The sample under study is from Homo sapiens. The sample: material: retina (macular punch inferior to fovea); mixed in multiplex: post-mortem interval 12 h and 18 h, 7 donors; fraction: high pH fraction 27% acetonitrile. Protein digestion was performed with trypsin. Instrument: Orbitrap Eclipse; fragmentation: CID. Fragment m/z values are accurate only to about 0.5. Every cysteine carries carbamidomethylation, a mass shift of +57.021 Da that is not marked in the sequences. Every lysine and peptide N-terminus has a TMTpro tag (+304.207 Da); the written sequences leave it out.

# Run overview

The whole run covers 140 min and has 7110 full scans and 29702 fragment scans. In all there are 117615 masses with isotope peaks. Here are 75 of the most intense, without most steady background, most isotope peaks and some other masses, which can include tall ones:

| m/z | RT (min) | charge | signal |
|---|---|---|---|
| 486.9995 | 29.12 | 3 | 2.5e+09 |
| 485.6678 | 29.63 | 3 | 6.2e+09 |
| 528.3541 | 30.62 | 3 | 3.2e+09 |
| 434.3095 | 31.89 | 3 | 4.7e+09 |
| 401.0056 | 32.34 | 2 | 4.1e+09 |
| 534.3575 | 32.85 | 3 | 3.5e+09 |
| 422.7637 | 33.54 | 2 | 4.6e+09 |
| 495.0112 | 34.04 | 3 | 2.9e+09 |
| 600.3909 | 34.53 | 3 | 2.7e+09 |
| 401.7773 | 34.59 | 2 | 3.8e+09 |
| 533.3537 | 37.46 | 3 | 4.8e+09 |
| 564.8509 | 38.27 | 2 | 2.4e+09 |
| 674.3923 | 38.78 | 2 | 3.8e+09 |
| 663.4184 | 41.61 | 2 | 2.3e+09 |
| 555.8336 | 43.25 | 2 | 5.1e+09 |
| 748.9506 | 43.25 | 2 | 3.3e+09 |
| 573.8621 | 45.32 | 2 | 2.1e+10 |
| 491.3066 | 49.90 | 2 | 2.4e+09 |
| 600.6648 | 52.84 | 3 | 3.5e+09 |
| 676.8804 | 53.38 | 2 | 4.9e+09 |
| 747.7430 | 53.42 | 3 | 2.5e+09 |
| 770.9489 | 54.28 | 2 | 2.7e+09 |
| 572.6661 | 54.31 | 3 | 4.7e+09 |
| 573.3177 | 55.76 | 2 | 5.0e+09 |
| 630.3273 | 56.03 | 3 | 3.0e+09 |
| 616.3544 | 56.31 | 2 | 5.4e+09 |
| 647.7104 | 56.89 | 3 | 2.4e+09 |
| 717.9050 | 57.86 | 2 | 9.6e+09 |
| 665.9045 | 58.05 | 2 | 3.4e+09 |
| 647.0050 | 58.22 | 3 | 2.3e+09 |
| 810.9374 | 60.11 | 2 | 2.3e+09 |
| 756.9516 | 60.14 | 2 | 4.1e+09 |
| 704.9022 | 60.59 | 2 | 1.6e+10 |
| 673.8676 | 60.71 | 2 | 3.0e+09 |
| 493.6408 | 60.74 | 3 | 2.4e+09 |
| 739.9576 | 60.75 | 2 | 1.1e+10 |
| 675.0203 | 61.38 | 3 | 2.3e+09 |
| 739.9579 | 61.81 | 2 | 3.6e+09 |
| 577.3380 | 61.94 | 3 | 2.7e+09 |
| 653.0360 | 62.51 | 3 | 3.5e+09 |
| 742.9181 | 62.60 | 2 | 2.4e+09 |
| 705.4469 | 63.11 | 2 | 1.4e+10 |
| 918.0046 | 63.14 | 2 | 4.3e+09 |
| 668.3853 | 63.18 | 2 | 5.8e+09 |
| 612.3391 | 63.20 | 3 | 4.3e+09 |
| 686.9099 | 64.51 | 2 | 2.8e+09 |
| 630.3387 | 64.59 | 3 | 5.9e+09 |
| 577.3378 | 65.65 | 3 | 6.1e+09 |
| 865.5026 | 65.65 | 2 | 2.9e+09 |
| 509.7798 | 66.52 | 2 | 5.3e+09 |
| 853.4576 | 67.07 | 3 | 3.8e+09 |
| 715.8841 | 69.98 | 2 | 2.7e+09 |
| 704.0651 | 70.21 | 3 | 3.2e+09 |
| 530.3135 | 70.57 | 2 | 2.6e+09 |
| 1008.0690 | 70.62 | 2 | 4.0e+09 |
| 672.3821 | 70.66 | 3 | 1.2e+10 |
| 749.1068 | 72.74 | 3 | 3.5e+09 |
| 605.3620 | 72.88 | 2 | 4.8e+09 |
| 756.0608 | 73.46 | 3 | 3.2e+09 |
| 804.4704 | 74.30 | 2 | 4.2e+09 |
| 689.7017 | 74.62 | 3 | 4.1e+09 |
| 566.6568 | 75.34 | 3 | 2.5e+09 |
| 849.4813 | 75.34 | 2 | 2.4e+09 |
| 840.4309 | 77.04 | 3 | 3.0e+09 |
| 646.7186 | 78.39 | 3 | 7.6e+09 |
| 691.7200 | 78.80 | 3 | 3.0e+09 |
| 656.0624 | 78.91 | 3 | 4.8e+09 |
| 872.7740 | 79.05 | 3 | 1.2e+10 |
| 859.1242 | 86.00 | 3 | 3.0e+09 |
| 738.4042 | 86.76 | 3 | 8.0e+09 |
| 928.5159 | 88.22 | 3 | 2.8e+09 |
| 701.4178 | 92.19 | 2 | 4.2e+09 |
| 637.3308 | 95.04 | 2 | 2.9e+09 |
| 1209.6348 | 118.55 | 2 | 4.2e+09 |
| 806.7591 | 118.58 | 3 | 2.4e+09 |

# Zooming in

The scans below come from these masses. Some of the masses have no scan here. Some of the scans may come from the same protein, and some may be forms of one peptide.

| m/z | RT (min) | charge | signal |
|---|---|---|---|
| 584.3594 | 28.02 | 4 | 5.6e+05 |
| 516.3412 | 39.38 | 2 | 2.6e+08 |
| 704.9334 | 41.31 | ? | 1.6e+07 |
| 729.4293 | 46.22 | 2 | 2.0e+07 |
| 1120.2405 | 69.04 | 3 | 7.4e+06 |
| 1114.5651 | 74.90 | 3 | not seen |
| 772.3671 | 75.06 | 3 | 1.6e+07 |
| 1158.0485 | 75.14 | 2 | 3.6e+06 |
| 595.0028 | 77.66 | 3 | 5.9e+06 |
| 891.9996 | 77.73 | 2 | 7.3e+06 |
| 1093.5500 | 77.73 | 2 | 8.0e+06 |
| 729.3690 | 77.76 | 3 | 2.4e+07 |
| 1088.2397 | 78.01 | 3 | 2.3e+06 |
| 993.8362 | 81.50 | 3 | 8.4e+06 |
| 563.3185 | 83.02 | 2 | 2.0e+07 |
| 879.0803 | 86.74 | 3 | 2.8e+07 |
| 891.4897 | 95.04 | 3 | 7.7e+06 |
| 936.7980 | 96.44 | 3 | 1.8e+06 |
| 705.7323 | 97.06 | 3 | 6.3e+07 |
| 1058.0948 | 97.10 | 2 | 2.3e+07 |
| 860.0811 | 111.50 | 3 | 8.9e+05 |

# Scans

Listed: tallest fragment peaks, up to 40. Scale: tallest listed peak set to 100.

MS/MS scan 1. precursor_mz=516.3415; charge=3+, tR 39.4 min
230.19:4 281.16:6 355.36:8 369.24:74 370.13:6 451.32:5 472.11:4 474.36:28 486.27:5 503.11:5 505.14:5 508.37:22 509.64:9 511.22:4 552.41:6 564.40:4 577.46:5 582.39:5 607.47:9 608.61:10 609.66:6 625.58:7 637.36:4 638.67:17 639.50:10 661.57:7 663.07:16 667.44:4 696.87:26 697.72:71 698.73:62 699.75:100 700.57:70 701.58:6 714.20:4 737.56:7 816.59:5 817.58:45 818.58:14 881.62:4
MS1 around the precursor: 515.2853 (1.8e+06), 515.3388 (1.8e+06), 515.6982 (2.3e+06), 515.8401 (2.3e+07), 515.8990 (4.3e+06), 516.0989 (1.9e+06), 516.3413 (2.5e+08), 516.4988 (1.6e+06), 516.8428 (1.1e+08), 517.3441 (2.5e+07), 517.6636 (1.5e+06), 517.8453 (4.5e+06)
Leading candidate: none found

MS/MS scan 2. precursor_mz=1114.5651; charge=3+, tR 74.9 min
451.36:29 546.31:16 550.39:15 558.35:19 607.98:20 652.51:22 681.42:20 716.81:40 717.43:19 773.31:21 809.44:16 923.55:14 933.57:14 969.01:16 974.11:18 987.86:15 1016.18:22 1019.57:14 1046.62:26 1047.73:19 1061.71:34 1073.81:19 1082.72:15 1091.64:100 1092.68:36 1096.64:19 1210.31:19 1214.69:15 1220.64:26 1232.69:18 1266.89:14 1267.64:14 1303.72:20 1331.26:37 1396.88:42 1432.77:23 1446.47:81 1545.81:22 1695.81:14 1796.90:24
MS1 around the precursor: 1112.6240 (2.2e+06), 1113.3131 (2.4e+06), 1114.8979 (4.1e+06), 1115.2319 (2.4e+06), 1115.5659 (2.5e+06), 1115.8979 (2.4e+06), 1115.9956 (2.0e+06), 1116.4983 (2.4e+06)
Leading candidate: AYHEQLSVAEITN(-nh3)ACFEPANQMVK (prob. 70%)
From: Tubulin alpha-1A chain (TUBA1A, Q71U36) (or a close relative), if the peptide is right
Annotated peaks:
y1 451.36
y2 550.39
y3 681.42
y4 809.44
y5 923.55
y7 1091.64
y7++ 546.31
y8 1220.64
y12 1695.81
y13 1796.90
b5 933.57
b6 1046.62
b8 1232.69
b9 1303.72
b9++ 652.51
b10 1432.77
b10++ 716.81
b11 1545.81
b11++ 773.31
b15++ 987.86
b16++ 1061.71
b19++ 1210.31
b21++ 1331.26
b22++ 1396.88
b23++ 1446.47
b8-H2O 1214.69
b6 M+1 1047.73
y7 M+1 1092.68

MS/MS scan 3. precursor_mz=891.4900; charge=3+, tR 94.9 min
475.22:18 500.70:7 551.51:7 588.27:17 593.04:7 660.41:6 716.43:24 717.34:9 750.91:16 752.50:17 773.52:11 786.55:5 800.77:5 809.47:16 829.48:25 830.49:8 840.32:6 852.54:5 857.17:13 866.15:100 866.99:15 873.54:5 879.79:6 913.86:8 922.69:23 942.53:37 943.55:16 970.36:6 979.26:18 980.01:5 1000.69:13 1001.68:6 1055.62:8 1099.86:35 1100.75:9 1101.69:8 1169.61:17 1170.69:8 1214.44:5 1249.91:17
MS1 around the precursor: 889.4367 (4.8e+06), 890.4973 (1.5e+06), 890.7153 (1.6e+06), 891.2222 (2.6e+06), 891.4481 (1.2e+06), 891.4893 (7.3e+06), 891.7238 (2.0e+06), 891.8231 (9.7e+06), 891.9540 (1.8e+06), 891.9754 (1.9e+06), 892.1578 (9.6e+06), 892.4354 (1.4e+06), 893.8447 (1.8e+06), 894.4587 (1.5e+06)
Leading candidate: NQILNLTTDN(deam)ANILLQIDNAR (prob. 75%) / NQILNLTTDNAN(deam)ILLQIDNAR (prob. 10%)
The peaks do not settle the modification site.
From: Keratin, type I cytoskeletal 10 (KRT10, P13645) (or a close relative), a common contaminant
Annotated peaks (top candidate):
y4 475.22
y5 588.27
y6 716.43
y7 829.48
y8 942.53
y9 1055.62
y10 1169.61
y14++ 786.55
b3 660.41
b4 773.52
b6 1000.69
b7 1101.69
b11++ 752.50
b12++ 809.47
b13++ 866.15
b14++ 922.69
b15++ 979.26
b17++ 1099.86
b19++ 1214.44
b20++ 1249.91
b13-H2O++ 857.17
y6 M+1 717.34
y7 M+1 830.49
y8 M+1 943.55
b6 M+1 1001.68
y10 M+1 1170.69

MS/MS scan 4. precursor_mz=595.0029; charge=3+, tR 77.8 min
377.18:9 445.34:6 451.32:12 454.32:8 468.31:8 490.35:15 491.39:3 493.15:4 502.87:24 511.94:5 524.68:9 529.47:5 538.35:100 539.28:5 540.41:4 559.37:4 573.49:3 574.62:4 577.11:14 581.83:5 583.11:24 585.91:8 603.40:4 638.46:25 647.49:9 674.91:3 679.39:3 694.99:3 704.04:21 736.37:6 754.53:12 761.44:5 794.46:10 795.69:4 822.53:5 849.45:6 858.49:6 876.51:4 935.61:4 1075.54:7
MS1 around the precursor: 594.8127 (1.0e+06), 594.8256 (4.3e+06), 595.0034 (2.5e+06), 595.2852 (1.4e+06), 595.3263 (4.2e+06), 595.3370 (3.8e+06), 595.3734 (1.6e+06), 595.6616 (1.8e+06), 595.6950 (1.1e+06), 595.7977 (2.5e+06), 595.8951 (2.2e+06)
Leading candidate: VAGFDLDGTLITTR (prob. 99%)
From: Bifunctional polynucleotide phosphatase/kinase (PNKP, Q96T60)
Annotated peaks:
y3 377.18
y4 490.35
y5 603.40
y7 761.44
y8 876.51
b4 679.39
b5 794.46
b7++ 511.94
b10++ 647.49
b11++ 704.04
b12++ 754.53
y8-H2O 858.49
b7-H2O++ 502.87
b9-H2O++ 581.83
b10-H2O++ 638.46
b11-H2O++ 694.99
y4 M+1 491.39

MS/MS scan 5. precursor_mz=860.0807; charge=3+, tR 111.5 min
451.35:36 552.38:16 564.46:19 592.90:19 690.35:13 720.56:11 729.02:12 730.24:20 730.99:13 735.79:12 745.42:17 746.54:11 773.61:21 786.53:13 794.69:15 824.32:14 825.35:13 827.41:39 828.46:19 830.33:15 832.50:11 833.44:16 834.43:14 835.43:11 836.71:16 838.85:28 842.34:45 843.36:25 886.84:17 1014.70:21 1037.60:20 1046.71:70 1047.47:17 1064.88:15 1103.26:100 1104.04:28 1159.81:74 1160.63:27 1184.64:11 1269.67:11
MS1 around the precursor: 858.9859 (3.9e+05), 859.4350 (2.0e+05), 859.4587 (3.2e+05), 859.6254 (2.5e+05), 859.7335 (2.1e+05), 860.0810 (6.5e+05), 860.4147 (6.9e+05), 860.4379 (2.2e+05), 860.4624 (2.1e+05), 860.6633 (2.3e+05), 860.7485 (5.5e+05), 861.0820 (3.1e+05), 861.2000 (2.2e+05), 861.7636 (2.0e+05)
Leading candidate: SCFQPLFQFEDMQEIIQN (prob. 60%)
From: Protein NDRG2 (NDRG2, Q9UN36), if the peptide is right
Annotated peaks:
b2 552.38
b4 827.41
b6 1037.60
b7 1184.64
b14++ 1046.71
b15++ 1103.26
b16++ 1159.81
b4 M+1 828.46

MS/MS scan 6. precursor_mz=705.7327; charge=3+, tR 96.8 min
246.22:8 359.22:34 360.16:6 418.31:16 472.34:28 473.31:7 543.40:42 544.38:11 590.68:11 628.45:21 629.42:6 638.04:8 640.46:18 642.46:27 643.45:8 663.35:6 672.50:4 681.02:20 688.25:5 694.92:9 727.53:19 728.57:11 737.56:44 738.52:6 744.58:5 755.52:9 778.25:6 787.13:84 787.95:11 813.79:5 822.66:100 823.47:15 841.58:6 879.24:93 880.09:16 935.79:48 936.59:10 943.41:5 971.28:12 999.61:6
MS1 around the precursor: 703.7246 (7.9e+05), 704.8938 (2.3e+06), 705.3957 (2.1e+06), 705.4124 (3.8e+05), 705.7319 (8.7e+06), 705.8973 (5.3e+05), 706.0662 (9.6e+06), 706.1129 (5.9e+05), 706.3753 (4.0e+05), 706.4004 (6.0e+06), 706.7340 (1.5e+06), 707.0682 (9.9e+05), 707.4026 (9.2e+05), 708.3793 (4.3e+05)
Leading candidate: LPIVNDCDELVAIIAR (prob. 99%)
From: Inosine-5'-monophosphate dehydrogenase 1 (IMPDH1, P20839)
Annotated peaks:
y2 246.22
y3 359.22
y4 472.34
y5 543.40
y6 642.46
y7 755.52
y9 999.61
y11++ 638.04
y12++ 694.92
y13++ 744.58
b1 418.31
b3 628.45
b4 727.53
b5 841.58
b9++ 681.02
b11++ 787.13
b12++ 822.66
b13++ 879.24
b14++ 935.79
b15++ 971.28
b10++ or y7-H2O 737.56
y3 M+1 360.16
y4 M+1 473.31
y5 M+1 544.38
b3 M+1 629.42
y6 M+1 643.45
b4 M+1 728.57

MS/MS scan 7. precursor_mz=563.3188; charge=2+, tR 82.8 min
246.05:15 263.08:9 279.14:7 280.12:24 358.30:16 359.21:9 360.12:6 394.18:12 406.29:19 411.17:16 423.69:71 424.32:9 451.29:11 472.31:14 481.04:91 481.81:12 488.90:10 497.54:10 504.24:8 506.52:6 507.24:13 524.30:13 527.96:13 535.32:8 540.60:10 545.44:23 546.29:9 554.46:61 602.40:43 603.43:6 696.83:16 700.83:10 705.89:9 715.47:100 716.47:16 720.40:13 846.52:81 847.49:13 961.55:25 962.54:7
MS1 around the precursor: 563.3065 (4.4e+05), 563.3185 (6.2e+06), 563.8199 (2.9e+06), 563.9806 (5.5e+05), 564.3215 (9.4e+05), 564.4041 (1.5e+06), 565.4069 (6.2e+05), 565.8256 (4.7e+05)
Leading candidate: TPVLMNF (prob. 95%)
From: Growth hormone-inducible transmembrane protein (GHITM, Q9H3K2)
Annotated peaks:
y2 280.12
y3 411.17
y4 524.30
y6 720.40
b1 406.29
b3 602.40
b4 715.47
b5 846.52
y2-NH3 263.08
y3-NH3 394.18
y4-NH3 507.24
precursor-H2O++ 554.46
b3 M+1 603.43
b4 M+1 716.47
b5 M+1 847.49

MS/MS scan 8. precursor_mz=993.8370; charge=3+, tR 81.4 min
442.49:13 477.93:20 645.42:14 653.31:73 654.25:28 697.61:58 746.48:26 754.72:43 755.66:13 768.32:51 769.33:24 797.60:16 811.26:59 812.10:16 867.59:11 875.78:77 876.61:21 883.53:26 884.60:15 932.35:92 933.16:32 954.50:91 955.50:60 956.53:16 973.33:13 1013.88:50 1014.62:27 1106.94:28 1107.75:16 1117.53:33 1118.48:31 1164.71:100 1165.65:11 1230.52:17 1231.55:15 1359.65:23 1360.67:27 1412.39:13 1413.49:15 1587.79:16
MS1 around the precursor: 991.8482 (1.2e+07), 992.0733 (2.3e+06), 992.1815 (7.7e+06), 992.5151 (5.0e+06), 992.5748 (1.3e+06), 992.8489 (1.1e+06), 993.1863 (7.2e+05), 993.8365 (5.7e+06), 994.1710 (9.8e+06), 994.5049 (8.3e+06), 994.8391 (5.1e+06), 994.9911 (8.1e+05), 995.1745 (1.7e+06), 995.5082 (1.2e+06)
Leading candidate: NIITHAPNLDNIELYWN(deam)SYNNR (prob. 50%) / NIITHAPNLDNIELYWNSYNN(deam)R (prob. 25%) / NIITHAPNLDNIELYWNSYN(deam)NR (prob. 15%)
The peaks do not settle the modification site.
From: Protein NDRG2 (NDRG2, Q9UN36)
Annotated peaks (top candidate):
y5 653.31
y6 768.32
y9 1230.52
y10 1359.65
b3 645.42
b4 746.48
b5 883.53
b5++ 442.49
b10++ 697.61
b11++ 754.72
b12++ 811.26
b13++ 875.78
b14++ 932.35
b16++ 1106.94
b6++ or y7++ 477.93
y7 or b6 954.50
b15++ or y16++ 1013.88
y8 or y18++ 1117.53
y5 M+1 654.25
y6 M+1 769.33
b5 M+1 884.60
y9 M+1 1231.55

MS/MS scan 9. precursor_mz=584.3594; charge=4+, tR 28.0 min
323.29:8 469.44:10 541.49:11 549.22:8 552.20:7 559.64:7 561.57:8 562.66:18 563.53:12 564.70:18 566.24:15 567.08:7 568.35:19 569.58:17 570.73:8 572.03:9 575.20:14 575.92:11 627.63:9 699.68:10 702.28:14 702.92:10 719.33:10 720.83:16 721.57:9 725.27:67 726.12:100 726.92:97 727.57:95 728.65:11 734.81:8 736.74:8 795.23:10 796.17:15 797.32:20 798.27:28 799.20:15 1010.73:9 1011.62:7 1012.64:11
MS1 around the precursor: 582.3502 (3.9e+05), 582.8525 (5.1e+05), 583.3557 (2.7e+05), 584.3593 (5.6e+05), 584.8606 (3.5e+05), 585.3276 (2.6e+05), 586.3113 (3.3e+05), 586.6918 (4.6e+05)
Leading candidate: KAEGSPSEGKK (prob. 90%)
From: Ribosome-binding protein 1 (RRBP1, Q9P2E9)
Annotated peaks:
y6++ 627.63
y8++ 699.68
b3++ 469.44
b5++ 541.49
b9++ 726.12

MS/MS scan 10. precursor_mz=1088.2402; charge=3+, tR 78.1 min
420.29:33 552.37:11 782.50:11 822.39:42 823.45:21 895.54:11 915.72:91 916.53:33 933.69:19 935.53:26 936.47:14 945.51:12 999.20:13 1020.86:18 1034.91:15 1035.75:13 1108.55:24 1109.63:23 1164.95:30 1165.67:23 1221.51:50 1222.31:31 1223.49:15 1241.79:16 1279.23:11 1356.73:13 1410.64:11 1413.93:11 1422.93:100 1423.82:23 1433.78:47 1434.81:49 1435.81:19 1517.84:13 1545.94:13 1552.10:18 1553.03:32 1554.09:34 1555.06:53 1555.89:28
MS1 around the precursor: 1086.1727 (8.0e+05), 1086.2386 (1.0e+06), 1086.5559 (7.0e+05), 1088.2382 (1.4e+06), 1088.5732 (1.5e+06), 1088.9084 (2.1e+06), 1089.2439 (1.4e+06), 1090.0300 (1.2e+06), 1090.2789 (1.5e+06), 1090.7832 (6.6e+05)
Leading candidate: N(deam)GTEDLPYAMKPIDYYTETK (prob. 85%)
From: Sterol-4-alpha-carboxylate 3-dehydrogenase, decarboxylating (NSDHL, Q15738)
Annotated peaks:
y2 552.37
y4 782.50
y5 945.51
y6 1108.55
y9 1433.78
y10++ 933.69
y11++ 999.20
y12++ 1034.91
y14++ 1164.95
y15++ 1221.51
b1 420.29
b5 822.39
b6 935.53
b11++ 915.72
b13++ 1020.86
b5 M+1 823.45
b6 M+1 936.47
y9 M+1 1434.81

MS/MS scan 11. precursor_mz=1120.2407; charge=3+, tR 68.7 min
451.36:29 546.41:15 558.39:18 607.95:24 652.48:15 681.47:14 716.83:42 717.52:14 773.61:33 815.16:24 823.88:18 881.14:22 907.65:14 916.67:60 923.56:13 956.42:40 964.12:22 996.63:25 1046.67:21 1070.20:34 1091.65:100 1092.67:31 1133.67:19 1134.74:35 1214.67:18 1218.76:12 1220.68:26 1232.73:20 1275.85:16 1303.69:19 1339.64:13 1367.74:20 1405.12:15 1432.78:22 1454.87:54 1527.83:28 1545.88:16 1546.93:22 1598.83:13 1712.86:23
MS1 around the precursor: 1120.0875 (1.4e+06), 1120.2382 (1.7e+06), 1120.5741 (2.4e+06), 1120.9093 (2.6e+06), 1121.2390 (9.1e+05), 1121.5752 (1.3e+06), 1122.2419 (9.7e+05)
Leading candidate: AYHEQLSVAEITNACFEPANQMVK (prob. 99%)
From: Tubulin alpha-1A chain (TUBA1A, Q71U36) (or a close relative)
Annotated peaks:
y1 451.36
y3 681.47
y5 923.56
y7 1091.65
y7++ 546.41
y8 1220.68
y9 1367.74
y10 1527.83
y11 1598.83
y12 1712.86
y14++ 964.12
b6 1046.67
b7 1133.67
b8 1232.73
b9 1303.69
b9++ 652.48
b10 1432.78
b10++ 716.83
b11 1545.88
b11++ 773.61
b12++ 823.88
b13++ 881.14
b14++ 916.67
b15++ 996.63
b16++ 1070.20
b17++ 1134.74
b19++ 1218.76
b20++ 1275.85
b21++ 1339.64
b22++ 1405.12
b23++ 1454.87
b8-H2O 1214.67
b12-H2O++ 815.16
y13++ or b14-H2O++ 907.65
y7 M+1 1092.67

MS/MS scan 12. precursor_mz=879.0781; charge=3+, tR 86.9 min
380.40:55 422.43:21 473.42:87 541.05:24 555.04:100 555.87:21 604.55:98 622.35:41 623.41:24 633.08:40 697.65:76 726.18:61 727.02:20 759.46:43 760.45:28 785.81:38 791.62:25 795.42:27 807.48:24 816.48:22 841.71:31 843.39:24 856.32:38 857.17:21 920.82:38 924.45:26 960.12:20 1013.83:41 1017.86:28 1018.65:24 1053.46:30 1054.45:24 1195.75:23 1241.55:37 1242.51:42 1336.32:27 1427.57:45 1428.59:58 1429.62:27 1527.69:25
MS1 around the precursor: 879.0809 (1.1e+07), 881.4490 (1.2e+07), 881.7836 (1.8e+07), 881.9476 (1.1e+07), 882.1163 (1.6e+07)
Leading candidate: AFVHWYVGEGMEEGEFSEAR via the M+1 peak (prob. 30%)
From: Tubulin alpha-1A chain (TUBA1A, Q71U36) (or a close relative), if the peptide is right
Annotated peaks:
y7 795.42
y8 924.45
y9 1053.46
y11 1241.55
y13 1427.57
b3 622.35
b4 759.46
b4++ 380.40
b5++ 473.42
b6++ 555.04
b7++ 604.55
b8++ 633.08
b9++ 697.65
b10++ 726.18
b11++ 791.62
b12++ 856.32
b13++ 920.82
b15++ 1013.83
b4 M+1 760.45
y9 M+1 1054.45

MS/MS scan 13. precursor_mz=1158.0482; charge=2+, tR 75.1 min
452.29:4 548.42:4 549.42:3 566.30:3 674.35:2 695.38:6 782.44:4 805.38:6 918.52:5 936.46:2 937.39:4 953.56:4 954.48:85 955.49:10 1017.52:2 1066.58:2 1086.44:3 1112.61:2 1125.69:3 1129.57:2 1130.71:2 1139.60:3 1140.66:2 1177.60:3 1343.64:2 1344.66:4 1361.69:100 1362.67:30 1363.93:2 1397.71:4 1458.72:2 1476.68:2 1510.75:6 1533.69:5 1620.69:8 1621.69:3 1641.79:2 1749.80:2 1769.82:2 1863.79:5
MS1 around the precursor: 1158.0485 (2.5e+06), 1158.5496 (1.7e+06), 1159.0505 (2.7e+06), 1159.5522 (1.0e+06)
Leading candidate: FNESGDPSCVIMQNWAR (prob. 99%)
From: Spliceosome associated factor 3, U4/U6 recycling protein (SART3, Q15020)
Annotated peaks:
y5 674.35
y6 805.38
y7 918.52
y8 1017.52
y9 1177.60
y11 1361.69
y12 1476.68
y13 1533.69
y14 1620.69
y15 1749.80
y16 1863.79
b1 452.29
b2 566.30
b3 695.38
b4 782.44
b6 954.48
b10 1397.71
b11 1510.75
b12 1641.79
b13 1769.82
y11-H2O 1343.64
y11-NH3 1344.66
y12-H2O 1458.72
b2-H2O 548.42
b6-H2O 936.46
b6-NH3 937.39
b6 M+1 955.49
y11 M+1 1362.67
y14 M+1 1621.69

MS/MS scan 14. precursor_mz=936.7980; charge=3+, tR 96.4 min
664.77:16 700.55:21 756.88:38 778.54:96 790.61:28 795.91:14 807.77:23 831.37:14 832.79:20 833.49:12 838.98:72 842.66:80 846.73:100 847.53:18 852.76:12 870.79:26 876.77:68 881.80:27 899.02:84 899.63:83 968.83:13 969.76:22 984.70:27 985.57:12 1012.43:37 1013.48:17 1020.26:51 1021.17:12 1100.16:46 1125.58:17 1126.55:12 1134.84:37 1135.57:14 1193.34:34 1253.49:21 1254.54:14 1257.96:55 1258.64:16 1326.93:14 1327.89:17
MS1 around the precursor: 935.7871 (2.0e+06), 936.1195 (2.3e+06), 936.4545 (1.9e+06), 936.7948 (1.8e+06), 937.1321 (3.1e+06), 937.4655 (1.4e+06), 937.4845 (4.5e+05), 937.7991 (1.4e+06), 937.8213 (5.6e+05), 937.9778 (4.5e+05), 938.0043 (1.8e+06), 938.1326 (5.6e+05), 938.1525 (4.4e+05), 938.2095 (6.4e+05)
Leading candidate: ECISIHVGQAGVQIGNACWELY (prob. 90%)
From: Tubulin alpha-1A chain (TUBA1A, Q71U36) (or a close relative)
Annotated peaks:
y8 1012.43
y9 1125.58
y10 1253.49
b9++ 664.77
b10++ 700.55
b12++ 778.54
b13++ 842.66
b14++ 899.02
b16++ 984.70
b17++ 1020.26
b18++ 1100.16
b19++ 1193.34
b20++ 1257.96
y8 M+1 1013.48
y9 M+1 1126.55
y10 M+1 1254.54

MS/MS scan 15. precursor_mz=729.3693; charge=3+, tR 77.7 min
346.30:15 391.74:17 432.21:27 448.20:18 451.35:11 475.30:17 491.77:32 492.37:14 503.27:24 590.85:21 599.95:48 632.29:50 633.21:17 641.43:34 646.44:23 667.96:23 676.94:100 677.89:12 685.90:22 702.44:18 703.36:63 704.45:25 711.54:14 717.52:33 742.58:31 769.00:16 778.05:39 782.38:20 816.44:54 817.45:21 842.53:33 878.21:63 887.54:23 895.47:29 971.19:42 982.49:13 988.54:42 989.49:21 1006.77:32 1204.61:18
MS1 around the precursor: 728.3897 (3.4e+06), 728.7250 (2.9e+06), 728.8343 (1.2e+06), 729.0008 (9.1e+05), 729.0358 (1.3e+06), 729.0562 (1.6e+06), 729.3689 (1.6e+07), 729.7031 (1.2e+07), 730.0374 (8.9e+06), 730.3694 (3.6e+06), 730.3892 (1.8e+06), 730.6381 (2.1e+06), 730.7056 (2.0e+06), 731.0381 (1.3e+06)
Leading candidate: AVCM(ox)LSN(deam)TTAIAEAWAR (prob. 95%)
From: Tubulin alpha-1A chain (TUBA1A, Q71U36) (or a close relative)
Annotated peaks:
y3 432.21
y4 503.27
y5 632.29
y6 703.36
y7 816.44
y8 887.54
y9 988.54
y11 1204.61
y12++ 646.44
b2 475.30
b4 782.38
b4++ 391.74
b5 895.47
b5++ 448.20
b6 982.49
b6++ 491.77
b8++ 599.95
b10++ 685.90
b11++ 742.58
b12++ 778.05
b13++ 842.53
b14++ 878.21
b15++ 971.19
b16++ 1006.77
b8-H2O++ 590.85
b9-H2O++ 641.43
b10-H2O++ 676.94
b12-H2O++ 769.00
y5 M+1 633.21
y6 M+1 704.45
y7 M+1 817.45
y9 M+1 989.49

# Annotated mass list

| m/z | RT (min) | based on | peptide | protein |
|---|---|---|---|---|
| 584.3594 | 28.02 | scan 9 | KAEGSPSEGKK | RRBP1 |
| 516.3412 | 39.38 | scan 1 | unknown | - |
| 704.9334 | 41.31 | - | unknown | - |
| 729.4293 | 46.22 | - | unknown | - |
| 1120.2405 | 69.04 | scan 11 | AYHEQLSVAEITNACFEPANQMVK | TUBA1A (or a close relative) |
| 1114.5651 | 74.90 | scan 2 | AYHEQLSVAEITN(-nh3)ACFEPANQMVK (uncertain) | TUBA1A (or a close relative), if the peptide is right |
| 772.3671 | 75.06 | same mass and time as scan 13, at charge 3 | FNESGDPSCVIMQNWAR | SART3 |
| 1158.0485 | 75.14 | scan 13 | FNESGDPSCVIMQNWAR | SART3 |
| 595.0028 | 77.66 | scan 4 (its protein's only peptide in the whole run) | VAGFDLDGTLITTR | PNKP (rests on one peptide) |
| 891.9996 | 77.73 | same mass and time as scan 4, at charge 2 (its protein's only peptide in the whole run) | VAGFDLDGTLITTR | PNKP (rests on one peptide) |
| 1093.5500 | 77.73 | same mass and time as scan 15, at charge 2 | AVCM(ox)LSN(deam)TTAIAEAWAR | TUBA1A (or a close relative) |
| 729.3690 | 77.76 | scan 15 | AVCM(ox)LSN(deam)TTAIAEAWAR | TUBA1A (or a close relative) |
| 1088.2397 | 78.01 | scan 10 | N(deam)GTEDLPYAMKPIDYYTETK | NSDHL |
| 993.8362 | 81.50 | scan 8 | NIITHAPNLDNIELYWN(deam)SYNNR (site uncertain) | NDRG2 |
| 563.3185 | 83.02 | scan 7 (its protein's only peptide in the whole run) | TPVLMNF | GHITM (rests on one peptide) |
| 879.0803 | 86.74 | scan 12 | AFVHWYVGEGMEEGEFSEAR via the M+1 peak (only a guess) | TUBA1A (or a close relative), if the peptide is right |
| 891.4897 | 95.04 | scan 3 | NQILNLTTDN(deam)ANILLQIDNAR (site uncertain) | KRT10 (or a close relative), a contaminant |
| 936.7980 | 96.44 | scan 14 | ECISIHVGQAGVQIGNACWELY | TUBA1A (or a close relative) |
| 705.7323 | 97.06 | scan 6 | LPIVNDCDELVAIIAR | IMPDH1 |
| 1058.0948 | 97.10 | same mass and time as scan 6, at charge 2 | LPIVNDCDELVAIIAR | IMPDH1 |
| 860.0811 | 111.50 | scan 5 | SCFQPLFQFEDMQEIIQN (uncertain) | NDRG2, if the peptide is right |

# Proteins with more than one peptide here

- Scans 11, 14 and 15: 3 peptides of Tubulin alpha-1A chain (TUBA1A, Q71U36). These scans cover residues 3-24, 281-304 and 374-390 of its 451 residues. Each could also come from a close relative. Scans 2 and 12 may belong here too.